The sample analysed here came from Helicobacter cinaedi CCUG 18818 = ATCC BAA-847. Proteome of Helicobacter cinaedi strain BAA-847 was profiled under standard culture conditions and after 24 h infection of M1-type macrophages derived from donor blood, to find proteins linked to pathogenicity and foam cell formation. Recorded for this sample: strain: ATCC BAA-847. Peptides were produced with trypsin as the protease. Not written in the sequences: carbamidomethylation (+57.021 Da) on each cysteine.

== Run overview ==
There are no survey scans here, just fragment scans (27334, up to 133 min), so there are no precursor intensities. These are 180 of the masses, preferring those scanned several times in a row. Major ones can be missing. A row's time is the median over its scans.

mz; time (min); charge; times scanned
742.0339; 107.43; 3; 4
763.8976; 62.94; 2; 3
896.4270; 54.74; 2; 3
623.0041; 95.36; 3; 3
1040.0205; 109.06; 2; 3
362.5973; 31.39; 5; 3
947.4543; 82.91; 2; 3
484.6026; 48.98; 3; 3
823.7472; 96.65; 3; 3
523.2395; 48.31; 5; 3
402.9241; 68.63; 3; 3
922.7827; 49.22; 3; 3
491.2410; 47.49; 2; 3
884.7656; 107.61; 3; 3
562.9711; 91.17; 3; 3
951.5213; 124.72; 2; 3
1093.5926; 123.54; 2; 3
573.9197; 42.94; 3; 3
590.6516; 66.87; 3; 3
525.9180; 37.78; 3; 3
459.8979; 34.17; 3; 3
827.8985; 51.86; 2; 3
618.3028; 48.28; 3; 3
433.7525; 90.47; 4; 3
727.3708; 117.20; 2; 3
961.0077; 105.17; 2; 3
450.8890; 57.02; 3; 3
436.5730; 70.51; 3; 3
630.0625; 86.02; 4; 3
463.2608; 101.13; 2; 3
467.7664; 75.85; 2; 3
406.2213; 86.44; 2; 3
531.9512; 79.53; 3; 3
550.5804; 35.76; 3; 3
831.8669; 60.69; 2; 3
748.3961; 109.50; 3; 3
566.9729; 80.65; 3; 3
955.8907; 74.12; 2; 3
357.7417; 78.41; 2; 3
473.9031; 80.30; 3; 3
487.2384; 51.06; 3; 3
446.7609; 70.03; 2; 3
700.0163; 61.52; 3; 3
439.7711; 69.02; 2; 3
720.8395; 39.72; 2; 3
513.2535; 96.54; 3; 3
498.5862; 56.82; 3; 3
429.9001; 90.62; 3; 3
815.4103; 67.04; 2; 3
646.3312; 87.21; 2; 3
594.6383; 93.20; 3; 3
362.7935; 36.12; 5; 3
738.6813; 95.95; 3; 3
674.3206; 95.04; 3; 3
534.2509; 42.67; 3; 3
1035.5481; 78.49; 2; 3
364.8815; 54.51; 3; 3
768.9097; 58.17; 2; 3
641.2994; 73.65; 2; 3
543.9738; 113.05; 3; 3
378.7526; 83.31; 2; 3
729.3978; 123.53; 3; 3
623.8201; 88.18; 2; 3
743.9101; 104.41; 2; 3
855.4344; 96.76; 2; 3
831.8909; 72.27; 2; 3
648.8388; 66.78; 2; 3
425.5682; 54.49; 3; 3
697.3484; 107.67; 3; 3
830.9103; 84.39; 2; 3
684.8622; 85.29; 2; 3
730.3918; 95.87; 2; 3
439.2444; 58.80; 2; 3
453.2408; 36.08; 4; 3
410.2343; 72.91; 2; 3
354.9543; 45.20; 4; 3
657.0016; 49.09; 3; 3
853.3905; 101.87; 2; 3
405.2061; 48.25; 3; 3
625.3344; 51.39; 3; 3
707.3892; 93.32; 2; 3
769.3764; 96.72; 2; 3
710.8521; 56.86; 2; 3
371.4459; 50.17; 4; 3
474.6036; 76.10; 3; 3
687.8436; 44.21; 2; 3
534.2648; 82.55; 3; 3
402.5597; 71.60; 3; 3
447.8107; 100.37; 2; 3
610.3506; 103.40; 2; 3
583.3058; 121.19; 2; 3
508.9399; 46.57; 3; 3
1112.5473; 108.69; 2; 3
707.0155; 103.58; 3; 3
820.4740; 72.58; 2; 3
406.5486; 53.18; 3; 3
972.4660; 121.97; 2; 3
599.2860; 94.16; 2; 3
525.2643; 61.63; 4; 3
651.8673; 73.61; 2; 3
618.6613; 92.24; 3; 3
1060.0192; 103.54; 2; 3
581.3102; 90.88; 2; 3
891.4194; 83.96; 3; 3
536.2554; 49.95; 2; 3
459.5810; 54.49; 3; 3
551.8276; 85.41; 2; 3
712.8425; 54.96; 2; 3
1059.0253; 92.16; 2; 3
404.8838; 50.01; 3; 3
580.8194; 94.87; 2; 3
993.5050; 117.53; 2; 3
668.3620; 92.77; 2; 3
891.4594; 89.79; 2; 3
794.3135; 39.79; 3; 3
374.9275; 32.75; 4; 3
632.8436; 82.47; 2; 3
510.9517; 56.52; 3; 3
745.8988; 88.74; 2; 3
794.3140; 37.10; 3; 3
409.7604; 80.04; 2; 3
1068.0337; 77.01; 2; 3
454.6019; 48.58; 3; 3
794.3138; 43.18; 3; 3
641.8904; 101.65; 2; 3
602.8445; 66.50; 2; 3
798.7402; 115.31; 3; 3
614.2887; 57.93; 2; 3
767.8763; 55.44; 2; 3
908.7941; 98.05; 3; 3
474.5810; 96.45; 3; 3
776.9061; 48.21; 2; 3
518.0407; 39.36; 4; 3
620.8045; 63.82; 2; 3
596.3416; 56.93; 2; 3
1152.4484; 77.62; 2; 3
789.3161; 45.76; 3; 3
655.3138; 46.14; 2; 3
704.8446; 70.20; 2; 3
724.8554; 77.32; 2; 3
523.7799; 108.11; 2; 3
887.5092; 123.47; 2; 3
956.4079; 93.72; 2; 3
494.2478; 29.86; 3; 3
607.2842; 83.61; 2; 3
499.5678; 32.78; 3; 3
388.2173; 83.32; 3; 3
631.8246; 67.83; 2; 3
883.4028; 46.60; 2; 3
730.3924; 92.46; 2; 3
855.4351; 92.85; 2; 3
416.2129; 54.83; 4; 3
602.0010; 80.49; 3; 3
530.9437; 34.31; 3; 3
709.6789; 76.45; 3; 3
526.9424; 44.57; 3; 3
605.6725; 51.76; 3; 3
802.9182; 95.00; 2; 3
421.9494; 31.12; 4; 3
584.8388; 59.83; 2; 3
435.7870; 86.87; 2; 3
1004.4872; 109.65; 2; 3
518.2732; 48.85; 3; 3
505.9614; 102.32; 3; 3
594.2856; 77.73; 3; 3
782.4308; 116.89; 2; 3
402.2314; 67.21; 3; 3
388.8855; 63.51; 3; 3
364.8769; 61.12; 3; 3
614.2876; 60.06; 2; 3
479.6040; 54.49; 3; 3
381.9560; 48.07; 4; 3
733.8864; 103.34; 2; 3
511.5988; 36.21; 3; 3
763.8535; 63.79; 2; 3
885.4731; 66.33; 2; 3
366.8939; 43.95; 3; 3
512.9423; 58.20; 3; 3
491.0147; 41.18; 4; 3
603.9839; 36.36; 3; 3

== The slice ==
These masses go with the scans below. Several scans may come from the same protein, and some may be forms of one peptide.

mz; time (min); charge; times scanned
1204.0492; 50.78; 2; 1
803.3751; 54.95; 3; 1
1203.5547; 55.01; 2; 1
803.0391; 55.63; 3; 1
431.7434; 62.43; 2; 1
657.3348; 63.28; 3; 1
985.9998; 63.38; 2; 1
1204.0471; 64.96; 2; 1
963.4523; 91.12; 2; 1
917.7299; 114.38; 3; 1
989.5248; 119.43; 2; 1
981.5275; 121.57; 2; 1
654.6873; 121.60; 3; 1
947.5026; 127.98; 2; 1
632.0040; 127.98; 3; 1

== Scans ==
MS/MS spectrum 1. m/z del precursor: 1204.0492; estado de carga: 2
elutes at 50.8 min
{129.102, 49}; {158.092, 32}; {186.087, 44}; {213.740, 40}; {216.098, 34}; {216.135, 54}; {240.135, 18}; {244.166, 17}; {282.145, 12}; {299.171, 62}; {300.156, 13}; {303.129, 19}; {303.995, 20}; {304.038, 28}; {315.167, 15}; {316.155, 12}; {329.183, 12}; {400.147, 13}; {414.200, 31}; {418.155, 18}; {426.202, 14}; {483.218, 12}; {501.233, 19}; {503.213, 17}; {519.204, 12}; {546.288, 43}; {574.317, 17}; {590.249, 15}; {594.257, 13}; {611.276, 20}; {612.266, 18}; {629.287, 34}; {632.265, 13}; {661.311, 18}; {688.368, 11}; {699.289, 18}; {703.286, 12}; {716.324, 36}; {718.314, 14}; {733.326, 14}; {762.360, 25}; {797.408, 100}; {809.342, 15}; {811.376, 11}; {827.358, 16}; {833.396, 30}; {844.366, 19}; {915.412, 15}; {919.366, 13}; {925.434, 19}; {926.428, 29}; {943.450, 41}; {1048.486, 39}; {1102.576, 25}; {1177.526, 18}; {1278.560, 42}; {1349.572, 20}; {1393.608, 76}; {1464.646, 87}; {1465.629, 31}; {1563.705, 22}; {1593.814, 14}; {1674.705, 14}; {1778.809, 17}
Ranked matches:
1) NALDSQSQVAN[+0.9840]TESQATDSQSKP [confident]
Source protein: 50S ribosomal protein L22 (HCBAA847_1268, A0AAI8QGC0)
Matched peaks:
{129.102, 49} <n/a>; {158.092, 32} <a2>; {186.087, 44} <b2>; {213.740, 40} <n/a>; {216.098, 34} <int. SQ>; {216.135, 54} <int. SK>; {240.135, 18} <n/a>; {244.166, 17} <y2>; {282.145, 12} <b3-17>; {299.171, 62} <b3>; {300.156, 13} <int. ALD>; {303.129, 19} <int. SQS>; {303.995, 20} <n/a>; {304.038, 28} <n/a>; {315.167, 15} <int. SQV>; {316.155, 12} <n/a>; {329.183, 12} <n/a>; {400.147, 13} <n/a>; {414.200, 31} <b4>; {418.155, 18} <int. DSQS>; {426.202, 14} <n/a>; {483.218, 12} <b5-18>; {501.233, 19} <b5>; {503.213, 17} <n/a>; {519.204, 12} <n/a>; {546.288, 43} <y5>; {574.317, 17} <n/a>; {590.249, 15} <n/a>; {594.257, 13} <n/a>; {611.276, 20} <b6-18>; {612.266, 18} <b6-17>; {629.287, 34} <b6>; {632.265, 13} <n/a>; {661.311, 18} <y6>; {688.368, 11} <n/a>; {699.289, 18} <b7-17>; {703.286, 12} <n/a>; {716.324, 36} <b7>; {718.314, 14} <n/a>; {733.326, 14} <n/a>; {762.360, 25} <y7>; {797.408, 100} <n/a>; {809.342, 15} <n/a>; {811.376, 11} <n/a>; {827.358, 16} <b8-17>; {833.396, 30} <y8>; {844.366, 19} <b8>; {915.412, 15} <n/a>; {919.366, 13} <n/a>; {925.434, 19} <b9-18>; {926.428, 29} <b9-17>; {943.450, 41} <b9>; {1048.486, 39} <y10>; {1102.576, 25} <n/a>; {1177.526, 18} <y11>; {1278.560, 42} <y12>; {1349.572, 20} <n/a>; {1393.608, 76} <y13>; {1464.646, 87} <y14>; {1465.629, 31} <n/a>; {1563.705, 22} <y15>; {1593.814, 14} <n/a>; {1674.705, 14} <n/a>; {1778.809, 17} <y17>

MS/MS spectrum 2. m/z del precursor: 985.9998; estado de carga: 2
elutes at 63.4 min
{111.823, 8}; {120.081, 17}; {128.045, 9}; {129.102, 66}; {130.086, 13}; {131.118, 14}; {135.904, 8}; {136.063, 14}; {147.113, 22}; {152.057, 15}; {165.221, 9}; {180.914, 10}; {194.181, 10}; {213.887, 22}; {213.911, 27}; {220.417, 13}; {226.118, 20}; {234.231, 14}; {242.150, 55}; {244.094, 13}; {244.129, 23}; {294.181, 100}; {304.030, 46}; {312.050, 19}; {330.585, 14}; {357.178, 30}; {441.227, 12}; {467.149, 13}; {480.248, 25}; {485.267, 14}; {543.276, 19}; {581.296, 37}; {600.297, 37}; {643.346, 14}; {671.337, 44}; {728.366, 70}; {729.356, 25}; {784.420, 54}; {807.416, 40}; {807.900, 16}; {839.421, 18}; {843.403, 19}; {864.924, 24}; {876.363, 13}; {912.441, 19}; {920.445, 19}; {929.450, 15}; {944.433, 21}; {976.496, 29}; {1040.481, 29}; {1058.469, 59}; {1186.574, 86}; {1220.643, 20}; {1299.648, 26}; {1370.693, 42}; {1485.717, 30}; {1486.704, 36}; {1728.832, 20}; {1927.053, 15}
Ranked matches:
1) IQDKDAIKNTDFTGEFK at M+1 [confident]
Source protein: 50S ribosomal protein L22 (HCBAA847_1268, A0AAI8QGC0)
Matched peaks:
{111.823, 8} <n/a>; {120.081, 17} <immonium F>; {128.045, 9} <n/a>; {129.102, 66} <y1-18>; {130.086, 13} <y1-17>; {131.118, 14} <n/a>; {135.904, 8} <n/a>; {136.063, 14} <n/a>; {147.113, 22} <y1>; {152.057, 15} <n/a>; {165.221, 9} <n/a>; {180.914, 10} <n/a>; {194.181, 10} <n/a>; {213.887, 22} <n/a>; {213.911, 27} <n/a>; {220.417, 13} <n/a>; {226.118, 20} <n/a>; {234.231, 14} <n/a>; {242.150, 55} <b2>; {244.094, 13} <int. QD>; {244.129, 23} <int. DK>; {294.181, 100} <y2>; {304.030, 46} <n/a>; {312.050, 19} <n/a>; {330.585, 14} <n/a>; {357.178, 30} <b3>; {441.227, 12} <n/a>; {467.149, 13} <n/a>; {480.248, 25} <y4>; {485.267, 14} <b4>; {543.276, 19} <n/a>; {581.296, 37} <y5>; {600.297, 37} <b5>; {643.346, 14} <n/a>; {671.337, 44} <b6>; {728.366, 70} <y6>; {729.356, 25} <n/a>; {784.420, 54} <b7>; {807.416, 40} <y14^2+>; {807.900, 16} <n/a>; {839.421, 18} <n/a>; {843.403, 19} <y7>; {864.924, 24} <y15^2+>; {876.363, 13} <n/a>; {912.441, 19} <b16^2+>; {920.445, 19} <y16-17^2+>; {929.450, 15} <n/a>; {944.433, 21} <y8>; {976.496, 29} <p-18^2+>; {1040.481, 29} <y9-18>; {1058.469, 59} <y9>; {1186.574, 86} <y10>; {1220.643, 20} <n/a>; {1299.648, 26} <y11>; {1370.693, 42} <y12>; {1485.717, 30} <y13>; {1486.704, 36} <n/a>; {1728.832, 20} <y15>; {1927.053, 15} <n/a>

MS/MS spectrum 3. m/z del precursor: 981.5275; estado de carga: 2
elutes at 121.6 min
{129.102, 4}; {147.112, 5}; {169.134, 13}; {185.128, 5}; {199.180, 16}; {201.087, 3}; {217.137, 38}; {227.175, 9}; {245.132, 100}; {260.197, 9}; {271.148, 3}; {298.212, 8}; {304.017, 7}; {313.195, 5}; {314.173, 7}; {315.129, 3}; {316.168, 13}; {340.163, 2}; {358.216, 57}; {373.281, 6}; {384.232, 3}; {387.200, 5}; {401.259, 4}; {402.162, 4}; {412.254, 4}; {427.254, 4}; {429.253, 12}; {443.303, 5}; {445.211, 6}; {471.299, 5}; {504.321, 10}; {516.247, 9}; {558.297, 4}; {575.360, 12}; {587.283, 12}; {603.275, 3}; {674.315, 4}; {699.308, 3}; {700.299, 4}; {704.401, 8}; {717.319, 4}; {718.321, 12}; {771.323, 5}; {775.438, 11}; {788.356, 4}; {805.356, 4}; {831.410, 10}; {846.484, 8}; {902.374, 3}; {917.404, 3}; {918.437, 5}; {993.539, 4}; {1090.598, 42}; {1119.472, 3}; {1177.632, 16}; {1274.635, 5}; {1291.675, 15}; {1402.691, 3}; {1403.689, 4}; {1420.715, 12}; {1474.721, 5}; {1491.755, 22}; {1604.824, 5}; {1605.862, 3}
Ranked matches:
1) LMLIAENSPFAAEAMILK [confident]
Source protein: 50S ribosomal protein L22 (HCBAA847_1268, A0AAI8QGC0)
Matched peaks:
{129.102, 4} <y1-18>; {147.112, 5} <y1>; {169.134, 13} <n/a>; {185.128, 5} <int. IA>; {199.180, 16} <int. LI-28>; {201.087, 3} <int. AE>; {217.137, 38} <a2>; {227.175, 9} <int. LI>; {245.132, 100} <b2>; {260.197, 9} <y2>; {271.148, 3} <n/a>; {298.212, 8} <int. LIA>; {304.017, 7} <n/a>; {313.195, 5} <n/a>; {314.173, 7} <int. IAE>; {315.129, 3} <int. AEN>; {316.168, 13} <int. PFA>; {340.163, 2} <n/a>; {358.216, 57} <b3>; {373.281, 6} <y3>; {384.232, 3} <n/a>; {387.200, 5} <int. PFAA>; {401.259, 4} <n/a>; {402.162, 4} <int. AENS>; {412.254, 4} <n/a>; {427.254, 4} <int. LIAE>; {429.253, 12} <int. MLIA>; {443.303, 5} <a4>; {445.211, 6} <int. EAMI>; {471.299, 5} <b4>; {504.321, 10} <y4>; {516.247, 9} <int. PFAAE>; {558.297, 4} <n/a>; {575.360, 12} <y5>; {587.283, 12} <int. PFAAEA>; {603.275, 3} <n/a>; {674.315, 4} <n/a>; {699.308, 3} <n/a>; {700.299, 4} <n/a>; {704.401, 8} <y6>; {717.319, 4} <n/a>; {718.321, 12} <n/a>; {771.323, 5} <n/a>; {775.438, 11} <y7>; {788.356, 4} <n/a>; {805.356, 4} <n/a>; {831.410, 10} <n/a>; {846.484, 8} <y8>; {902.374, 3} <n/a>; {917.404, 3} <n/a>; {918.437, 5} <n/a>; {993.539, 4} <y9>; {1090.598, 42} <y10>; {1119.472, 3} <n/a>; {1177.632, 16} <y11>; {1274.635, 5} <y12-17>; {1291.675, 15} <y12>; {1402.691, 3} <y13-18>; {1403.689, 4} <y13-17>; {1420.715, 12} <y13>; {1474.721, 5} <y14-17>; {1491.755, 22} <y14>; {1604.824, 5} <y15>; {1605.862, 3} <n/a>

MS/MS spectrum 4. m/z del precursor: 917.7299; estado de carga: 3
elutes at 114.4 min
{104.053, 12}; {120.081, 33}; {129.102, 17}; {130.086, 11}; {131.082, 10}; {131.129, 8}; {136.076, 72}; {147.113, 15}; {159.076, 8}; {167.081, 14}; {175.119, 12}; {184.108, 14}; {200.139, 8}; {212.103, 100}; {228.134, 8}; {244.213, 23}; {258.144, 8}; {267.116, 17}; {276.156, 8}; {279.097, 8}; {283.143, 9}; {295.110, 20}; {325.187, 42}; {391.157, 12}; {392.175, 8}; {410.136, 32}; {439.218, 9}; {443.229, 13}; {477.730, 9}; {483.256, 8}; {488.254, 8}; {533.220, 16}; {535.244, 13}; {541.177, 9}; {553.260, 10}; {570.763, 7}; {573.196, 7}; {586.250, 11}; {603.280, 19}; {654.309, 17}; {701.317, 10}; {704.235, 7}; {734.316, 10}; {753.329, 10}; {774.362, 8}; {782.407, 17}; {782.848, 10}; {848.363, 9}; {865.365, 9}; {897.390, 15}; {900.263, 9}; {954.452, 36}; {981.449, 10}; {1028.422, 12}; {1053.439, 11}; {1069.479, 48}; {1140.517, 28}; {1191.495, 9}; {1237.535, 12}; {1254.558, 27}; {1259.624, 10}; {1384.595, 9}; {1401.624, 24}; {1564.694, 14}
Ranked matches:
1) ASPNLYDMYMYFNAN[+0.9840]GDKTNYEK at M+1 [fairly confident]
Source protein: 50S ribosomal protein L22 (HCBAA847_1268, A0AAI8QGC0)
Matched peaks:
{104.053, 12} <immonium M>; {120.081, 33} <immonium F>; {129.102, 17} <y1-18>; {130.086, 11} <y1-17>; {131.082, 10} <a2>; {131.129, 8} <n/a>; {136.076, 72} <immonium Y>; {147.113, 15} <y1>; {159.076, 8} <b2>; {167.081, 14} <n/a>; {175.119, 12} <n/a>; {184.108, 14} <int. PN-28>; {200.139, 8} <n/a>; {212.103, 100} <int. PN>; {228.134, 8} <a3>; {244.213, 23} <n/a>; {258.144, 8} <y2-18>; {267.116, 17} <int. MY-28>; {276.156, 8} <y2>; {279.097, 8} <int. YD>; {283.143, 9} <n/a>; {295.110, 20} <int. MY>; {325.187, 42} <int. PNL>; {391.157, 12} <n/a>; {392.175, 8} <n/a>; {410.136, 32} <int. YDM>; {439.218, 9} <y3>; {443.229, 13} <n/a>; {477.730, 9} <y8^2+>; {483.256, 8} <b5>; {488.254, 8} <n/a>; {533.220, 16} <n/a>; {535.244, 13} <y9^2+>; {541.177, 9} <int. DMYM>; {553.260, 10} <y4>; {570.763, 7} <y10^2+>; {573.196, 7} <n/a>; {586.250, 11} <n/a>; {603.280, 19} <int. PNLYD>; {654.309, 17} <y5>; {701.317, 10} <y12^2+>; {704.235, 7} <n/a>; {734.316, 10} <int. PNLYDM>; {753.329, 10} <n/a>; {774.362, 8} <n/a>; {782.407, 17} <y6>; {782.848, 10} <y13^2+>; {848.363, 9} <y14^2+>; {865.365, 9} <n/a>; {897.390, 15} <n/a>; {900.263, 9} <n/a>; {954.452, 36} <y8>; {981.449, 10} <n/a>; {1028.422, 12} <n/a>; {1053.439, 11} <n/a>; {1069.479, 48} <y9>; {1140.517, 28} <y10>; {1191.495, 9} <n/a>; {1237.535, 12} <y11-17>; {1254.558, 27} <y11>; {1259.624, 10} <n/a>; {1384.595, 9} <y12-17>; {1401.624, 24} <y12>; {1564.694, 14} <y13>

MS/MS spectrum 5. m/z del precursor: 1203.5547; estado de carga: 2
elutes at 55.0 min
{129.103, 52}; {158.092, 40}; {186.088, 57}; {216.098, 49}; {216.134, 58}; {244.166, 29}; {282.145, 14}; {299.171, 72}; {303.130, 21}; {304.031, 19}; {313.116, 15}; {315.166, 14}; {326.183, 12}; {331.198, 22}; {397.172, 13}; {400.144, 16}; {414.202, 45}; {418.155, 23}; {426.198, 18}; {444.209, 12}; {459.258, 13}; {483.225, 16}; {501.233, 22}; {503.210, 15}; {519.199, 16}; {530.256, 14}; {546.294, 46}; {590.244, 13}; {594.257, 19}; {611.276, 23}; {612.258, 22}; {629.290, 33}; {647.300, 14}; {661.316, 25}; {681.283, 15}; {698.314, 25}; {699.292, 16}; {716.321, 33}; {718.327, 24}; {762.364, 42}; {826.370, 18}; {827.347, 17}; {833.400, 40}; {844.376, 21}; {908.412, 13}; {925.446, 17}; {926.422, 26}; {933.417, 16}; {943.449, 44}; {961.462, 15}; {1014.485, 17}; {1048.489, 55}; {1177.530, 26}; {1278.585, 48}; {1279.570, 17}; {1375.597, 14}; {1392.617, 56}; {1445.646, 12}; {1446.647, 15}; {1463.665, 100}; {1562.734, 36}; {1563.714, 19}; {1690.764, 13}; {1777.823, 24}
Against scan 1, the neutral mass is about 0.99 Da lighter. Shared peaks include that scan's y2, y5, y6, y7, y8, y10, y11 and y12. Shifted by that mass: that scan's y13 to 1392.62, y14 to 1463.67, y15 to 1562.73, y17 to 1777.82.
Ranked matches:
1) NALDSQSQVANTESQATDSQSKP [confident]
Source protein: 50S ribosomal protein L22 (HCBAA847_1268, A0AAI8QGC0)
Matched peaks:
{129.103, 52} <n/a>; {158.092, 40} <a2>; {186.088, 57} <b2>; {216.098, 49} <int. SQ>; {216.134, 58} <int. SK>; {244.166, 29} <y2>; {282.145, 14} <b3-17>; {299.171, 72} <b3>; {303.130, 21} <int. SQS>; {304.031, 19} <n/a>; {313.116, 15} <n/a>; {315.166, 14} <int. SQV>; {326.183, 12} <n/a>; {331.198, 22} <y3>; {397.172, 13} <b4-17>; {400.144, 16} <n/a>; {414.202, 45} <b4>; {418.155, 23} <int. DSQS>; {426.198, 18} <n/a>; {444.209, 12} <int. LDSQ>; {459.258, 13} <y4>; {483.225, 16} <b5-18>; {501.233, 22} <b5>; {503.210, 15} <n/a>; {519.199, 16} <n/a>; {530.256, 14} <n/a>; {546.294, 46} <y5>; {590.244, 13} <n/a>; {594.257, 19} <n/a>; {611.276, 23} <b6-18>; {612.258, 22} <b6-17>; {629.290, 33} <b6>; {647.300, 14} <n/a>; {661.316, 25} <y6>; {681.283, 15} <n/a>; {698.314, 25} <b7-18>; {699.292, 16} <b7-17>; {716.321, 33} <b7>; {718.327, 24} <n/a>; {762.364, 42} <y7>; {826.370, 18} <b8-18>; {827.347, 17} <b8-17>; {833.400, 40} <y8>; {844.376, 21} <b8>; {908.412, 13} <n/a>; {925.446, 17} <b9-18>; {926.422, 26} <b9-17>; {933.417, 16} <n/a>; {943.449, 44} <b9>; {961.462, 15} <y9>; {1014.485, 17} <b10>; {1048.489, 55} <y10>; {1177.530, 26} <y11>; {1278.585, 48} <y12>; {1279.570, 17} <n/a>; {1375.597, 14} <y13-17>; {1392.617, 56} <y13>; {1445.646, 12} <b14>; {1446.647, 15} <y14-17>; {1463.665, 100} <y14>; {1562.734, 36} <y15>; {1563.714, 19} <n/a>; {1690.764, 13} <n/a>; {1777.823, 24} <y17>

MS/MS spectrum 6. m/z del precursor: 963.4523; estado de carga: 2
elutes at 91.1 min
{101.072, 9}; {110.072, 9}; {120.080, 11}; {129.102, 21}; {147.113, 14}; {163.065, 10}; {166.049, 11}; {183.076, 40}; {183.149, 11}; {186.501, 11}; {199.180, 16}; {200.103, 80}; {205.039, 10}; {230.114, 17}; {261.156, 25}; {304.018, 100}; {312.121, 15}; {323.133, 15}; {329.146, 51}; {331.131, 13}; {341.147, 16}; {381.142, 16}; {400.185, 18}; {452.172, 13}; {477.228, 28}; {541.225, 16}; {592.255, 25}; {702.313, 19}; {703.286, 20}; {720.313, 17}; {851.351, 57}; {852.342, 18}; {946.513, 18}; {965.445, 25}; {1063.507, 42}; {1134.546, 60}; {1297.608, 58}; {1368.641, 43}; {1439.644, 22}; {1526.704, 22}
Ranked matches:
1) AQEASAAYAVLMQDSENK [confident]
Source protein: 50S ribosomal protein L22 (HCBAA847_1268, A0AAI8QGC0)
Matched peaks:
{101.072, 9} <immonium Q>; {110.072, 9} <n/a>; {120.080, 11} <n/a>; {129.102, 21} <y1-18>; {147.113, 14} <y1>; {163.065, 10} <n/a>; {166.049, 11} <n/a>; {183.076, 40} <b2-17>; {183.149, 11} <n/a>; {186.501, 11} <n/a>; {199.180, 16} <n/a>; {200.103, 80} <b2>; {205.039, 10} <n/a>; {230.114, 17} <int. ASA>; {261.156, 25} <y2>; {304.018, 100} <n/a>; {312.121, 15} <b3-17>; {323.133, 15} <n/a>; {329.146, 51} <b3>; {331.131, 13} <n/a>; {341.147, 16} <n/a>; {381.142, 16} <n/a>; {400.185, 18} <b4>; {452.172, 13} <n/a>; {477.228, 28} <y4>; {541.225, 16} <b6-17>; {592.255, 25} <y5>; {702.313, 19} <y6-18>; {703.286, 20} <y6-17>; {720.313, 17} <y6>; {851.351, 57} <y7>; {852.342, 18} <n/a>; {946.513, 18} <n/a>; {965.445, 25} <n/a>; {1063.507, 42} <y9>; {1134.546, 60} <y10>; {1297.608, 58} <y11>; {1368.641, 43} <y12>; {1439.644, 22} <n/a>; {1526.704, 22} <y14>

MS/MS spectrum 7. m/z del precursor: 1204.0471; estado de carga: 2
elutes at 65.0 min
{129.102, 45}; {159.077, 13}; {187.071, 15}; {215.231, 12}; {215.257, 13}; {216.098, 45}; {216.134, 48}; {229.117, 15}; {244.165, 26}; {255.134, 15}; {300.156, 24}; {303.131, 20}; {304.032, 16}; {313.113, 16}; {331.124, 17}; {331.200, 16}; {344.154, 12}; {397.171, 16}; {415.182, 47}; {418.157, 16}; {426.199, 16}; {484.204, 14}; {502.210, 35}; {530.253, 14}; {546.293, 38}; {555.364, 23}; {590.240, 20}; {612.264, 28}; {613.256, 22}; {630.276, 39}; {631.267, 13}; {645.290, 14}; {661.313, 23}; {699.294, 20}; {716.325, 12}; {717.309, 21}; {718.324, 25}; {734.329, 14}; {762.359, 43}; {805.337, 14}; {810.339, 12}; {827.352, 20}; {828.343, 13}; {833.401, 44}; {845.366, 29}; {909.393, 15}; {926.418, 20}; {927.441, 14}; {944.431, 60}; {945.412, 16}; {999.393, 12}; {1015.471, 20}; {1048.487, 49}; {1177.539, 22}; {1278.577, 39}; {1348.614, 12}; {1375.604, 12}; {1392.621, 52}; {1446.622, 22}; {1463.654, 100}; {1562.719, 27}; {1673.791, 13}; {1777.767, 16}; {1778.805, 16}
The same precursor as scan 1, but 14 min later. A modification may sit on another residue here, which would move the fragments between the two sites. Shared peaks include scan 1's y2, y5, y6, y7, y8, y10, y11 and y12.
Ranked matches:
1) N[+0.9840]ALDSQSQVANTESQATDSQSKP [confident]
Source protein: 50S ribosomal protein L22 (HCBAA847_1268, A0AAI8QGC0)
Matched peaks:
{129.102, 45} <n/a>; {159.077, 13} <a2>; {187.071, 15} <b2>; {215.231, 12} <n/a>; {215.257, 13} <n/a>; {216.098, 45} <int. SQ>; {216.134, 48} <int. SK>; {229.117, 15} <int. LD>; {244.165, 26} <y2>; {255.134, 15} <n/a>; {300.156, 24} <b3>; {303.131, 20} <int. SQS>; {304.032, 16} <n/a>; {313.113, 16} <int. DSQ-18>; {331.124, 17} <int. DSQ>; {331.200, 16} <y3>; {344.154, 12} <int. QSQ>; {397.171, 16} <b4-18>; {415.182, 47} <b4>; {418.157, 16} <int. DSQS>; {426.199, 16} <n/a>; {484.204, 14} <b5-18>; {502.210, 35} <b5>; {530.253, 14} <n/a>; {546.293, 38} <y5>; {555.364, 23} <n/a>; {590.240, 20} <n/a>; {612.264, 28} <b6-18>; {613.256, 22} <b6-17>; {630.276, 39} <b6>; {631.267, 13} <n/a>; {645.290, 14} <n/a>; {661.313, 23} <y6>; {699.294, 20} <b7-18>; {716.325, 12} <n/a>; {717.309, 21} <b7>; {718.324, 25} <n/a>; {734.329, 14} <n/a>; {762.359, 43} <y7>; {805.337, 14} <n/a>; {810.339, 12} <n/a>; {827.352, 20} <b8-18>; {828.343, 13} <b8-17>; {833.401, 44} <y8>; {845.366, 29} <b8>; {909.393, 15} <n/a>; {926.418, 20} <b9-18>; {927.441, 14} <n/a>; {944.431, 60} <b9>; {945.412, 16} <n/a>; {999.393, 12} <n/a>; {1015.471, 20} <b10>; {1048.487, 49} <y10>; {1177.539, 22} <y11>; {1278.577, 39} <y12>; {1348.614, 12} <n/a>; {1375.604, 12} <y13-17>; {1392.621, 52} <y13>; {1446.622, 22} <b14>; {1463.654, 100} <y14>; {1562.719, 27} <y15>; {1673.791, 13} <y16-17>; {1777.767, 16} <n/a>; {1778.805, 16} <n/a>

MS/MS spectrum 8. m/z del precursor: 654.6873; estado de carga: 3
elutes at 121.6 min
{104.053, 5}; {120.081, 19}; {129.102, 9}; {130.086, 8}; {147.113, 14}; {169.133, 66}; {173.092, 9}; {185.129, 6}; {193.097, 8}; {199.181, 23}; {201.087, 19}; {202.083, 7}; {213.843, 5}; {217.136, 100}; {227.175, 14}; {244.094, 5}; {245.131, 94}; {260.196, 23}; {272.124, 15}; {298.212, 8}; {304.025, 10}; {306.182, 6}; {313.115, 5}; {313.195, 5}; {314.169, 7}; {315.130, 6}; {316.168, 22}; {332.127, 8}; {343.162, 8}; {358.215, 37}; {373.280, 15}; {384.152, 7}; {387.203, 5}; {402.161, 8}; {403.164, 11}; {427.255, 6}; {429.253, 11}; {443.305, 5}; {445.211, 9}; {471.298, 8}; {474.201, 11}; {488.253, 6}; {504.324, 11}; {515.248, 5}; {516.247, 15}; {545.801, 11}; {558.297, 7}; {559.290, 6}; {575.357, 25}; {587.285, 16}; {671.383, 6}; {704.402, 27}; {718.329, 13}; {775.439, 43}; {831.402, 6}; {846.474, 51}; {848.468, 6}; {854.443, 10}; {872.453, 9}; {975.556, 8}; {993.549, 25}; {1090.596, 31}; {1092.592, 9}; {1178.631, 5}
Same neutral mass as scan 3, in a different charge state and at about the same time. Recurring here: that scan's y3, y4, y5, y6, y7, y8, y9 and y10.
Ranked matches:
1) LMLIAENSPFAAEAMILK [confident]
Source protein: 50S ribosomal protein L22 (HCBAA847_1268, A0AAI8QGC0)
Matched peaks:
{104.053, 5} <immonium M>; {120.081, 19} <immonium F>; {129.102, 9} <y1-18>; {130.086, 8} <y1-17>; {147.113, 14} <y1>; {169.133, 66} <n/a>; {173.092, 9} <int. AE-28>; {185.129, 6} <int. IA>; {193.097, 8} <n/a>; {199.181, 23} <int. LI-28>; {201.087, 19} <int. AE>; {202.083, 7} <int. NS>; {213.843, 5} <n/a>; {217.136, 100} <a2>; {227.175, 14} <int. LI>; {244.094, 5} <int. EN>; {245.131, 94} <b2>; {260.196, 23} <y2>; {272.124, 15} <int. AAE>; {298.212, 8} <int. LIA>; {304.025, 10} <n/a>; {306.182, 6} <n/a>; {313.115, 5} <n/a>; {313.195, 5} <n/a>; {314.169, 7} <int. IAE>; {315.130, 6} <int. AEN>; {316.168, 22} <int. PFA>; {332.127, 8} <int. EAM>; {343.162, 8} <int. AAEA>; {358.215, 37} <b3>; {373.280, 15} <y3>; {384.152, 7} <n/a>; {387.203, 5} <int. PFAA>; {402.161, 8} <int. AENS>; {403.164, 11} <int. AEAM>; {427.255, 6} <int. LIAE>; {429.253, 11} <int. MLIA>; {443.305, 5} <a4>; {445.211, 9} <int. EAMI>; {471.298, 8} <b4>; {474.201, 11} <n/a>; {488.253, 6} <n/a>; {504.324, 11} <y4>; {515.248, 5} <n/a>; {516.247, 15} <int. PFAAE>; {545.801, 11} <y10^2+>; {558.297, 7} <n/a>; {559.290, 6} <n/a>; {575.357, 25} <y5>; {587.285, 16} <int. PFAAEA>; {671.383, 6} <b6>; {704.402, 27} <y6>; {718.329, 13} <n/a>; {775.439, 43} <y7>; {831.402, 6} <n/a>; {846.474, 51} <y8>; {848.468, 6} <n/a>; {854.443, 10} <b8-18>; {872.453, 9} <b8>; {975.556, 8} <n/a>; {993.549, 25} <y9>; {1090.596, 31} <y10>; {1092.592, 9} <n/a>; {1178.631, 5} <n/a>

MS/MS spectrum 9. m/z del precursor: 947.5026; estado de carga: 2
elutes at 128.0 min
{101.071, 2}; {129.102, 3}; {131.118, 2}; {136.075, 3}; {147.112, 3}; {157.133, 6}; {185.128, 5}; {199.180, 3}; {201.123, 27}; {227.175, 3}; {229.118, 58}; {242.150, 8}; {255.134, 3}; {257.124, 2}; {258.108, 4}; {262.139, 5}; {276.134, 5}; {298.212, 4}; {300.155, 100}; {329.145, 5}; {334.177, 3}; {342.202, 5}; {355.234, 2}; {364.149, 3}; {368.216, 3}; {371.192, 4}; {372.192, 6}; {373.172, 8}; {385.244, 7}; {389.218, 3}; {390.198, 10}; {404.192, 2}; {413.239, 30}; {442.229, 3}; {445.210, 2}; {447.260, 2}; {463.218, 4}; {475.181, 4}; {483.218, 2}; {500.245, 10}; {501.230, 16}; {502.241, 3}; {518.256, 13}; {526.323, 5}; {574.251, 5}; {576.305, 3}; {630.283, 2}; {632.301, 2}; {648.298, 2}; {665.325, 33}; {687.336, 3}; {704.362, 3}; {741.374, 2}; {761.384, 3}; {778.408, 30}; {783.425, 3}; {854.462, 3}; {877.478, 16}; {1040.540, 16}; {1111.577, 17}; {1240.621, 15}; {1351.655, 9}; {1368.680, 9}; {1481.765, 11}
Ranked matches:
1) DLAILQEAYVLFQQDK [confident]
Source protein: 50S ribosomal protein L22 (HCBAA847_1268, A0AAI8QGC0)
Matched peaks:
{101.071, 2} <immonium Q>; {129.102, 3} <y1-18>; {131.118, 2} <n/a>; {136.075, 3} <immonium Y>; {147.112, 3} <y1>; {157.133, 6} <int. LA-28>; {185.128, 5} <int. LA>; {199.180, 3} <int. IL-28>; {201.123, 27} <a2>; {227.175, 3} <int. IL>; {229.118, 58} <b2>; {242.150, 8} <int. LQ>; {255.134, 3} <n/a>; {257.124, 2} <int. QQ>; {258.108, 4} <int. QE>; {262.139, 5} <y2>; {276.134, 5} <int. FQ>; {298.212, 4} <int. LAI>; {300.155, 100} <b3>; {329.145, 5} <int. QEA>; {334.177, 3} <int. AYV>; {342.202, 5} <n/a>; {355.234, 2} <int. ILQ>; {364.149, 3} <int. EAY>; {368.216, 3} <n/a>; {371.192, 4} <int. LQE>; {372.192, 6} <n/a>; {373.172, 8} <y3-17>; {385.244, 7} <a4>; {389.218, 3} <int. LFQ>; {390.198, 10} <y3>; {404.192, 2} <int. FQQ>; {413.239, 30} <b4>; {442.229, 3} <int. LQEA>; {445.210, 2} <n/a>; {447.260, 2} <int. AYVL>; {463.218, 4} <int. EAYV>; {475.181, 4} <n/a>; {483.218, 2} <n/a>; {500.245, 10} <y4-18>; {501.230, 16} <y4-17>; {502.241, 3} <n/a>; {518.256, 13} <y4>; {526.323, 5} <b5>; {574.251, 5} <n/a>; {576.305, 3} <n/a>; {630.283, 2} <n/a>; {632.301, 2} <n/a>; {648.298, 2} <y5-17>; {665.325, 33} <y5>; {687.336, 3} <n/a>; {704.362, 3} <n/a>; {741.374, 2} <n/a>; {761.384, 3} <y6-17>; {778.408, 30} <y6>; {783.425, 3} <b7>; {854.462, 3} <b8>; {877.478, 16} <y7>; {1040.540, 16} <y8>; {1111.577, 17} <y9>; {1240.621, 15} <y10>; {1351.655, 9} <y11-17>; {1368.680, 9} <y11>; {1481.765, 11} <y12>

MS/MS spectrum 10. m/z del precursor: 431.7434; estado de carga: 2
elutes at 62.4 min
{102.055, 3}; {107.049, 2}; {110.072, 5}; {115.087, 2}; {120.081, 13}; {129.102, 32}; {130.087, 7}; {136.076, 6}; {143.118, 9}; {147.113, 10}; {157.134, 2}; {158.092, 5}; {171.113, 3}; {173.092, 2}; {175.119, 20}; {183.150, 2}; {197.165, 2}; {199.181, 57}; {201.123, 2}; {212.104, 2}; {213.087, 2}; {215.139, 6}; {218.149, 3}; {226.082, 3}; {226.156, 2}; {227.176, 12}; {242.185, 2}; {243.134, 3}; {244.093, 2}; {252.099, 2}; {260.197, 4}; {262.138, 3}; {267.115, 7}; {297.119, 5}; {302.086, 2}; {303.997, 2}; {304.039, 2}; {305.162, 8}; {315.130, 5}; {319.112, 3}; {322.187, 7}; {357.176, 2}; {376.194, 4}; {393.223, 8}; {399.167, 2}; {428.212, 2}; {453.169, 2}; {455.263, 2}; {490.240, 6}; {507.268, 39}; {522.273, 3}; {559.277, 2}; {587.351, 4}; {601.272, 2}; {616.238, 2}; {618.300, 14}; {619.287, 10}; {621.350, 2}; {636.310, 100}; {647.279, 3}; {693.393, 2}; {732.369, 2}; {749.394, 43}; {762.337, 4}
Ranked matches:
1) LLENAFR [confident]
Source protein: 50S ribosomal protein L22 (HCBAA847_1268, A0AAI8QGC0)
Matched peaks:
{102.055, 3} <immonium E>; {107.049, 2} <n/a>; {110.072, 5} <n/a>; {115.087, 2} <n/a>; {120.081, 13} <immonium F>; {129.102, 32} <n/a>; {130.087, 7} <n/a>; {136.076, 6} <n/a>; {143.118, 9} <n/a>; {147.113, 10} <n/a>; {157.134, 2} <n/a>; {158.092, 5} <y1-17>; {171.113, 3} <n/a>; {173.092, 2} <n/a>; {175.119, 20} <y1>; {183.150, 2} <n/a>; {197.165, 2} <n/a>; {199.181, 57} <a2>; {201.123, 2} <n/a>; {212.104, 2} <n/a>; {213.087, 2} <n/a>; {215.139, 6} <int. LE-28>; {218.149, 3} <n/a>; {226.082, 3} <int. EN-18>; {226.156, 2} <n/a>; {227.176, 12} <b2>; {242.185, 2} <n/a>; {243.134, 3} <int. LE>; {244.093, 2} <int. EN>; {252.099, 2} <n/a>; {260.197, 4} <n/a>; {262.138, 3} <n/a>; {267.115, 7} <n/a>; {297.119, 5} <int. ENA-18>; {302.086, 2} <n/a>; {303.997, 2} <n/a>; {304.039, 2} <n/a>; {305.162, 8} <y2-17>; {315.130, 5} <int. ENA>; {319.112, 3} <n/a>; {322.187, 7} <y2>; {357.176, 2} <int. LEN>; {376.194, 4} <y3-17>; {393.223, 8} <y3>; {399.167, 2} <n/a>; {428.212, 2} <int. LENA>; {453.169, 2} <n/a>; {455.263, 2} <n/a>; {490.240, 6} <y4-17>; {507.268, 39} <y4>; {522.273, 3} <n/a>; {559.277, 2} <n/a>; {587.351, 4} <n/a>; {601.272, 2} <n/a>; {616.238, 2} <n/a>; {618.300, 14} <y5-18>; {619.287, 10} <y5-17>; {621.350, 2} <n/a>; {636.310, 100} <y5>; {647.279, 3} <n/a>; {693.393, 2} <n/a>; {732.369, 2} <y6-17>; {749.394, 43} <y6>; {762.337, 4} <n/a>

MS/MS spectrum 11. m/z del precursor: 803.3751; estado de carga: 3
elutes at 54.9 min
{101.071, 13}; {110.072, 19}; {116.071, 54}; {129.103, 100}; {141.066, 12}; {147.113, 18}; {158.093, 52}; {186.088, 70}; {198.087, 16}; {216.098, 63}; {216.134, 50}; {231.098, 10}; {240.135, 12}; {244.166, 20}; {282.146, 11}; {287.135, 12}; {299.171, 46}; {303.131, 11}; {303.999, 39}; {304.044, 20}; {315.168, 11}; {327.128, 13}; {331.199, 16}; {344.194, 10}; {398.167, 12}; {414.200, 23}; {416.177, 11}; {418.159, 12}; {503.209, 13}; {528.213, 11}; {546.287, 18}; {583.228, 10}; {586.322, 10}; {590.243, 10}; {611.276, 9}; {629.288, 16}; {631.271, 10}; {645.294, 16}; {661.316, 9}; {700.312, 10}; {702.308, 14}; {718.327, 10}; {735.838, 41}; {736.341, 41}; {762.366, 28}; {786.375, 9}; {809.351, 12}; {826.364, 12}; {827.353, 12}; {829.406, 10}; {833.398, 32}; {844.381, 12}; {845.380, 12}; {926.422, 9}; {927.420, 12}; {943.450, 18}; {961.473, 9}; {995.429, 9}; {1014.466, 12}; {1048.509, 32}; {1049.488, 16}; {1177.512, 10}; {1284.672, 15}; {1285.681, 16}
Ranked matches:
1) NALDSQSQVANTESQATDSQSKP at M+2 [confident]
Source protein: 50S ribosomal protein L22 (HCBAA847_1268, A0AAI8QGC0)
Matched peaks:
{101.071, 13} <immonium Q>; {110.072, 19} <n/a>; {116.071, 54} <y1>; {129.103, 100} <n/a>; {141.066, 12} <n/a>; {147.113, 18} <n/a>; {158.093, 52} <a2>; {186.088, 70} <b2>; {198.087, 16} <int. SQ-18>; {216.098, 63} <int. SQ>; {216.134, 50} <int. SK>; {231.098, 10} <int. TE>; {240.135, 12} <n/a>; {244.166, 20} <y2>; {282.146, 11} <b3-17>; {287.135, 12} <int. ANT>; {299.171, 46} <b3>; {303.131, 11} <int. SQS>; {303.999, 39} <n/a>; {304.044, 20} <n/a>; {315.168, 11} <int. SQV>; {327.128, 13} <n/a>; {331.199, 16} <y3>; {344.194, 10} <int. QSK>; {398.167, 12} <n/a>; {414.200, 23} <b4>; {416.177, 11} <int. ANTE>; {418.159, 12} <int. DSQS>; {503.209, 13} <n/a>; {528.213, 11} <n/a>; {546.287, 18} <y5>; {583.228, 10} <n/a>; {586.322, 10} <n/a>; {590.243, 10} <n/a>; {611.276, 9} <b6-18>; {629.288, 16} <b6>; {631.271, 10} <n/a>; {645.294, 16} <n/a>; {661.316, 9} <y6>; {700.312, 10} <n/a>; {702.308, 14} <n/a>; {718.327, 10} <n/a>; {735.838, 41} <n/a>; {736.341, 41} <n/a>; {762.366, 28} <y7>; {786.375, 9} <n/a>; {809.351, 12} <n/a>; {826.364, 12} <b8-18>; {827.353, 12} <b8-17>; {829.406, 10} <n/a>; {833.398, 32} <y8>; {844.381, 12} <b8>; {845.380, 12} <b8 isotope>; {926.422, 9} <b9-17>; {927.420, 12} <b9-17 isotope>; {943.450, 18} <b9>; {961.473, 9} <n/a>; {995.429, 9} <n/a>; {1014.466, 12} <n/a>; {1048.509, 32} <n/a>; {1049.488, 16} <n/a>; {1177.512, 10} <n/a>; {1284.672, 15} <n/a>; {1285.681, 16} <n/a>

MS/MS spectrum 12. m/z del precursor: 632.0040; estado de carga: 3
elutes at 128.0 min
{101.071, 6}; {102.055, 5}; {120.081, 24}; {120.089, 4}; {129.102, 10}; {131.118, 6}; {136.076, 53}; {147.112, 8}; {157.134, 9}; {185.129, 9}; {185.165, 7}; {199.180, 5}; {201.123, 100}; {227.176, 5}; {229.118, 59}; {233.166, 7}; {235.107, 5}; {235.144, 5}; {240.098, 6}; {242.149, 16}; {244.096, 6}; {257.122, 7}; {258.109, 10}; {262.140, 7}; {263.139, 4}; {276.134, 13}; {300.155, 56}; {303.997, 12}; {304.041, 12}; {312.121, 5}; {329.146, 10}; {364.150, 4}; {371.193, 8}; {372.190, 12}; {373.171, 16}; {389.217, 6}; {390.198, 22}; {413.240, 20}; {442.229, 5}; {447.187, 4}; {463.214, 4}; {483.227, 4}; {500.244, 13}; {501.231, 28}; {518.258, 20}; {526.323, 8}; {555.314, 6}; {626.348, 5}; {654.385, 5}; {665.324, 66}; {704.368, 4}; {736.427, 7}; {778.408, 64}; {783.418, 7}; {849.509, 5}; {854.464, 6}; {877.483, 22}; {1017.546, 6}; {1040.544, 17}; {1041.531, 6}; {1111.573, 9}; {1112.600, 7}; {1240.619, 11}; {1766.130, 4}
The same neutral mass as scan 9, in a different charge state and at about the same time. The peaks in common include that scan's y3, y4, y5, y6, y7, y8, y9 and y10.
Ranked matches:
1) DLAILQEAYVLFQQDK [confident]
Source protein: 50S ribosomal protein L22 (HCBAA847_1268, A0AAI8QGC0)
Matched peaks:
{101.071, 6} <immonium Q>; {102.055, 5} <immonium E>; {120.081, 24} <immonium F>; {120.089, 4} <n/a>; {129.102, 10} <y1-18>; {131.118, 6} <n/a>; {136.076, 53} <immonium Y>; {147.112, 8} <y1>; {157.134, 9} <int. LA-28>; {185.129, 9} <int. LA>; {185.165, 7} <n/a>; {199.180, 5} <int. IL-28>; {201.123, 100} <a2>; {227.176, 5} <int. IL>; {229.118, 59} <b2>; {233.166, 7} <n/a>; {235.107, 5} <int. AY>; {235.144, 5} <int. YV-28>; {240.098, 6} <int. QE-18>; {242.149, 16} <int. LQ>; {244.096, 6} <n/a>; {257.122, 7} <int. QQ>; {258.109, 10} <int. QE>; {262.140, 7} <y2>; {263.139, 4} <int. YV>; {276.134, 13} <int. FQ>; {300.155, 56} <b3>; {303.997, 12} <n/a>; {304.041, 12} <n/a>; {312.121, 5} <n/a>; {329.146, 10} <int. QEA>; {364.150, 4} <int. EAY>; {371.193, 8} <int. LQE>; {372.190, 12} <y3-18>; {373.171, 16} <y3-17>; {389.217, 6} <int. LFQ>; {390.198, 22} <y3>; {413.240, 20} <b4>; {442.229, 5} <int. LQEA>; {447.187, 4} <n/a>; {463.214, 4} <n/a>; {483.227, 4} <n/a>; {500.244, 13} <y4-18>; {501.231, 28} <y4-17>; {518.258, 20} <y4>; {526.323, 8} <b5>; {555.314, 6} <n/a>; {626.348, 5} <n/a>; {654.385, 5} <b6>; {665.324, 66} <y5>; {704.368, 4} <n/a>; {736.427, 7} <n/a>; {778.408, 64} <y6>; {783.418, 7} <b7>; {849.509, 5} <n/a>; {854.464, 6} <b8>; {877.483, 22} <y7>; {1017.546, 6} <n/a>; {1040.544, 17} <y8>; {1041.531, 6} <n/a>; {1111.573, 9} <y9>; {1112.600, 7} <n/a>; {1240.619, 11} <y10>; {1766.130, 4} <n/a>

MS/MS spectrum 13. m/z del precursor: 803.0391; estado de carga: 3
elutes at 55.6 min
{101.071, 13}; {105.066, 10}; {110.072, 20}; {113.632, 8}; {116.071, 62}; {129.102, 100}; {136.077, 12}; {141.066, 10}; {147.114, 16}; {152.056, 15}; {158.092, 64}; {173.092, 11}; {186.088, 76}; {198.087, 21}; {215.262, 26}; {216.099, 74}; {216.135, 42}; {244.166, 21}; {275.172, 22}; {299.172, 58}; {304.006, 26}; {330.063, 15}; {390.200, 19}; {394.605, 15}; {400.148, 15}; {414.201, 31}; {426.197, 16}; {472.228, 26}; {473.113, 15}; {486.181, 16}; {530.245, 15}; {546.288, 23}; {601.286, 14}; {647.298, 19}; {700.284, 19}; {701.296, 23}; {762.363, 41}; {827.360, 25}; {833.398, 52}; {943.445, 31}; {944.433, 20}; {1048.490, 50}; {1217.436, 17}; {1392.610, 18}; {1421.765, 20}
Ranked matches:
1) NALDSQSQVANTESQATDSQSKP at M+1 [confident]
Source protein: 50S ribosomal protein L22 (HCBAA847_1268, A0AAI8QGC0)
Matched peaks:
{101.071, 13} <immonium Q>; {105.066, 10} <n/a>; {110.072, 20} <n/a>; {113.632, 8} <n/a>; {116.071, 62} <y1>; {129.102, 100} <n/a>; {136.077, 12} <n/a>; {141.066, 10} <n/a>; {147.114, 16} <n/a>; {152.056, 15} <n/a>; {158.092, 64} <a2>; {173.092, 11} <int. AT>; {186.088, 76} <b2>; {198.087, 21} <int. SQ-18>; {215.262, 26} <n/a>; {216.099, 74} <int. SQ>; {216.135, 42} <int. SK>; {244.166, 21} <y2>; {275.172, 22} <n/a>; {299.172, 58} <b3>; {304.006, 26} <n/a>; {330.063, 15} <n/a>; {390.200, 19} <n/a>; {394.605, 15} <n/a>; {400.148, 15} <n/a>; {414.201, 31} <b4>; {426.197, 16} <n/a>; {472.228, 26} <y9-18^2+>; {473.113, 15} <n/a>; {486.181, 16} <n/a>; {530.245, 15} <n/a>; {546.288, 23} <y5>; {601.286, 14} <n/a>; {647.298, 19} <n/a>; {700.284, 19} <n/a>; {701.296, 23} <n/a>; {762.363, 41} <y7>; {827.360, 25} <b8-17>; {833.398, 52} <y8>; {943.445, 31} <b9>; {944.433, 20} <y9-17>; {1048.490, 50} <y10>; {1217.436, 17} <n/a>; {1392.610, 18} <y13>; {1421.765, 20} <n/a>

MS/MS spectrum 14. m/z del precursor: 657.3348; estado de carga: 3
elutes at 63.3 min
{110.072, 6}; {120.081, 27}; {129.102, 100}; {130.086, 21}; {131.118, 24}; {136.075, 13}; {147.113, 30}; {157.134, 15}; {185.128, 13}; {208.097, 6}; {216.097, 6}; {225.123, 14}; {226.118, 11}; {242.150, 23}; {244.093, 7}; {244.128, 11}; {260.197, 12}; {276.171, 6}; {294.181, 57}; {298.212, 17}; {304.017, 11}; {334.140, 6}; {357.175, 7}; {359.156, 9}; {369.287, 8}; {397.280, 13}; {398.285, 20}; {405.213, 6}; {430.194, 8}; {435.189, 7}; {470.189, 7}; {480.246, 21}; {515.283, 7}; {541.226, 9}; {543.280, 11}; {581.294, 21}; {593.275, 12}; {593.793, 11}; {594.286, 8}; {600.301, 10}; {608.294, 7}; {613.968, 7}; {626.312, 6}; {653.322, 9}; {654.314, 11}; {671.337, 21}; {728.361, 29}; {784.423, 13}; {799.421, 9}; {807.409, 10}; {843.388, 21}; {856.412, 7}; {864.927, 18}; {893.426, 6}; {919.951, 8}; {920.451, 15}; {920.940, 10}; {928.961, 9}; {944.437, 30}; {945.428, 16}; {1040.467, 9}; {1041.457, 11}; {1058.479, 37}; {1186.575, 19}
Ranked matches:
1) IQDKDAIKNTDFTGEFK [confident]
Source protein: 50S ribosomal protein L22 (HCBAA847_1268, A0AAI8QGC0)
Matched peaks:
{110.072, 6} <n/a>; {120.081, 27} <immonium F>; {129.102, 100} <y1-18>; {130.086, 21} <y1-17>; {131.118, 24} <n/a>; {136.075, 13} <n/a>; {147.113, 30} <y1>; {157.134, 15} <int. AI-28>; {185.128, 13} <int. AI>; {208.097, 6} <n/a>; {216.097, 6} <int. NT>; {225.123, 14} <b2-17>; {226.118, 11} <n/a>; {242.150, 23} <b2>; {244.093, 7} <int. QD>; {244.128, 11} <int. DK>; {260.197, 12} <n/a>; {276.171, 6} <y2-18>; {294.181, 57} <y2>; {298.212, 17} <n/a>; {304.017, 11} <n/a>; {334.140, 6} <int. GEF>; {357.175, 7} <b3>; {359.156, 9} <int. DKD>; {369.287, 8} <n/a>; {397.280, 13} <n/a>; {398.285, 20} <n/a>; {405.213, 6} <y3-18>; {430.194, 8} <int. DKDA>; {435.189, 7} <int. FTGE>; {470.189, 7} <n/a>; {480.246, 21} <y4>; {515.283, 7} <n/a>; {541.226, 9} <n/a>; {543.280, 11} <n/a>; {581.294, 21} <y5>; {593.275, 12} <n/a>; {593.793, 11} <y10^2+>; {594.286, 8} <n/a>; {600.301, 10} <b5>; {608.294, 7} <n/a>; {613.968, 7} <n/a>; {626.312, 6} <n/a>; {653.322, 9} <b6-18>; {654.314, 11} <b6-17>; {671.337, 21} <b6>; {728.361, 29} <y6>; {784.423, 13} <b7>; {799.421, 9} <n/a>; {807.409, 10} <y14^2+>; {843.388, 21} <y7>; {856.412, 7} <y15-17^2+>; {864.927, 18} <y15^2+>; {893.426, 6} <n/a>; {919.951, 8} <y16-18^2+>; {920.451, 15} <y16-18^2+ isotope>; {920.940, 10} <n/a>; {928.961, 9} <y16^2+>; {944.437, 30} <y8>; {945.428, 16} <n/a>; {1040.467, 9} <y9-18>; {1041.457, 11} <y9-17>; {1058.479, 37} <y9>; {1186.575, 19} <y10>

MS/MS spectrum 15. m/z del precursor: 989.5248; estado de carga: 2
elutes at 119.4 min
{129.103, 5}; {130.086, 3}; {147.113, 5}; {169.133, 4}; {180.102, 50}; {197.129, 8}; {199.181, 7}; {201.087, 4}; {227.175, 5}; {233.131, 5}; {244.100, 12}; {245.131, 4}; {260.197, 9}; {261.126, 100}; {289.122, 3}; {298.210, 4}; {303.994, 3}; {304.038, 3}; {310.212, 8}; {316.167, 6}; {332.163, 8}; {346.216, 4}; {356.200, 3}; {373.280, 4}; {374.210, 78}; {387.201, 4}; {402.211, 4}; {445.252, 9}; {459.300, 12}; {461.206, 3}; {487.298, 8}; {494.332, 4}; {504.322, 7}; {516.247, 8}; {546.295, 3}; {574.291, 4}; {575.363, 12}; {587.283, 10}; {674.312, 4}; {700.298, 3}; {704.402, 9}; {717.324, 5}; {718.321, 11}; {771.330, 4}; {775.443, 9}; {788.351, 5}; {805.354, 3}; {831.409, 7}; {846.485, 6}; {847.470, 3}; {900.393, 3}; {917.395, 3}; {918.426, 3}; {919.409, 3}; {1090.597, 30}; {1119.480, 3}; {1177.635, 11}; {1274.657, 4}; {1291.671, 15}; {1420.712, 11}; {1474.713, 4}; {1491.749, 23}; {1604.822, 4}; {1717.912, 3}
Compared with scan 3, this peptide measures about 15.99 Da heavier. The peaks in common include that scan's y7, y8, y10, y11, y12, y13, y14 and y15. Shifted by that mass: that scan's b2 to 261.13, b3 to 374.21, b4 to 487.30.
Ranked matches:
1) LM[+15.9949]LIAENSPFAAEAMILK [confident]
Source protein: 50S ribosomal protein L22 (HCBAA847_1268, A0AAI8QGC0)
Matched peaks:
{129.103, 5} <y1-18>; {130.086, 3} <y1-17>; {147.113, 5} <y1>; {169.133, 4} <n/a>; {180.102, 50} <n/a>; {197.129, 8} <b2-64>; {199.181, 7} <int. LI-28>; {201.087, 4} <int. AE>; {227.175, 5} <int. LI>; {233.131, 5} <a2>; {244.100, 12} <n/a>; {245.131, 4} <int. PF>; {260.197, 9} <y2>; {261.126, 100} <b2>; {289.122, 3} <n/a>; {298.210, 4} <int. LIA>; {303.994, 3} <n/a>; {304.038, 3} <n/a>; {310.212, 8} <b3-64>; {316.167, 6} <int. PFA>; {332.163, 8} <n/a>; {346.216, 4} <a3>; {356.200, 3} <b3-18>; {373.280, 4} <y3>; {374.210, 78} <b3>; {387.201, 4} <int. PFAA>; {402.211, 4} <n/a>; {445.252, 9} <n/a>; {459.300, 12} <a4>; {461.206, 3} <n/a>; {487.298, 8} <b4>; {494.332, 4} <b5-64>; {504.322, 7} <y4>; {516.247, 8} <int. PFAAE>; {546.295, 3} <n/a>; {574.291, 4} <n/a>; {575.363, 12} <y5>; {587.283, 10} <int. PFAAEA>; {674.312, 4} <n/a>; {700.298, 3} <n/a>; {704.402, 9} <y6>; {717.324, 5} <n/a>; {718.321, 11} <n/a>; {771.330, 4} <n/a>; {775.443, 9} <y7>; {788.351, 5} <n/a>; {805.354, 3} <n/a>; {831.409, 7} <n/a>; {846.485, 6} <y8>; {847.470, 3} <n/a>; {900.393, 3} <n/a>; {917.395, 3} <n/a>; {918.426, 3} <n/a>; {919.409, 3} <n/a>; {1090.597, 30} <y10>; {1119.480, 3} <n/a>; {1177.635, 11} <y11>; {1274.657, 4} <b12>; {1291.671, 15} <y12>; {1420.712, 11} <y13>; {1474.713, 4} <b14>; {1491.749, 23} <y14>; {1604.822, 4} <y15>; {1717.912, 3} <y16>

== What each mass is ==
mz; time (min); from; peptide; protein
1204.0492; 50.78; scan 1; NALDSQSQVAN[+0.9840]TESQATDSQSKP; 50S ribosomal protein L22 (A0AAI8QGC0)
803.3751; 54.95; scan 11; NALDSQSQVANTESQATDSQSKP at M+2; 50S ribosomal protein L22 (A0AAI8QGC0)
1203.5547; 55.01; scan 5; NALDSQSQVANTESQATDSQSKP; 50S ribosomal protein L22 (A0AAI8QGC0)
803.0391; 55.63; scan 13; NALDSQSQVANTESQATDSQSKP at M+1; 50S ribosomal protein L22 (A0AAI8QGC0)
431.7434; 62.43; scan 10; LLENAFR; 50S ribosomal protein L22 (A0AAI8QGC0)
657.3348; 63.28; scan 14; IQDKDAIKNTDFTGEFK; 50S ribosomal protein L22 (A0AAI8QGC0)
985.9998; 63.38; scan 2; IQDKDAIKNTDFTGEFK at M+1; 50S ribosomal protein L22 (A0AAI8QGC0)
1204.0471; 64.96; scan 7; N[+0.9840]ALDSQSQVANTESQATDSQSKP; 50S ribosomal protein L22 (A0AAI8QGC0)
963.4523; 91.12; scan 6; AQEASAAYAVLMQDSENK; 50S ribosomal protein L22 (A0AAI8QGC0)
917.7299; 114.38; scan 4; ASPNLYDMYMYFNAN[+0.9840]GDKTNYEK at M+1; 50S ribosomal protein L22 (A0AAI8QGC0)
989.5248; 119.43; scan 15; LM[+15.9949]LIAENSPFAAEAMILK; 50S ribosomal protein L22 (A0AAI8QGC0)
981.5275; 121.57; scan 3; LMLIAENSPFAAEAMILK; 50S ribosomal protein L22 (A0AAI8QGC0)
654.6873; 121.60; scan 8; LMLIAENSPFAAEAMILK; 50S ribosomal protein L22 (A0AAI8QGC0)
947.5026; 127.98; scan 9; DLAILQEAYVLFQQDK; 50S ribosomal protein L22 (A0AAI8QGC0)
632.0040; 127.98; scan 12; DLAILQEAYVLFQQDK; 50S ribosomal protein L22 (A0AAI8QGC0)

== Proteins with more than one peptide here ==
- Scans 1, 2, 3, 4, 5, 6, 7, 8, 9, 10, 11, 12, 13, 14 and 15: 7 peptides of 50S ribosomal protein L22 (HCBAA847_1268, A0AAI8QGC0). These scans cover residues 20-26, 63-80, 89-111, 137-153, 165-180, 188-205 and 215-237 of its 237 residues.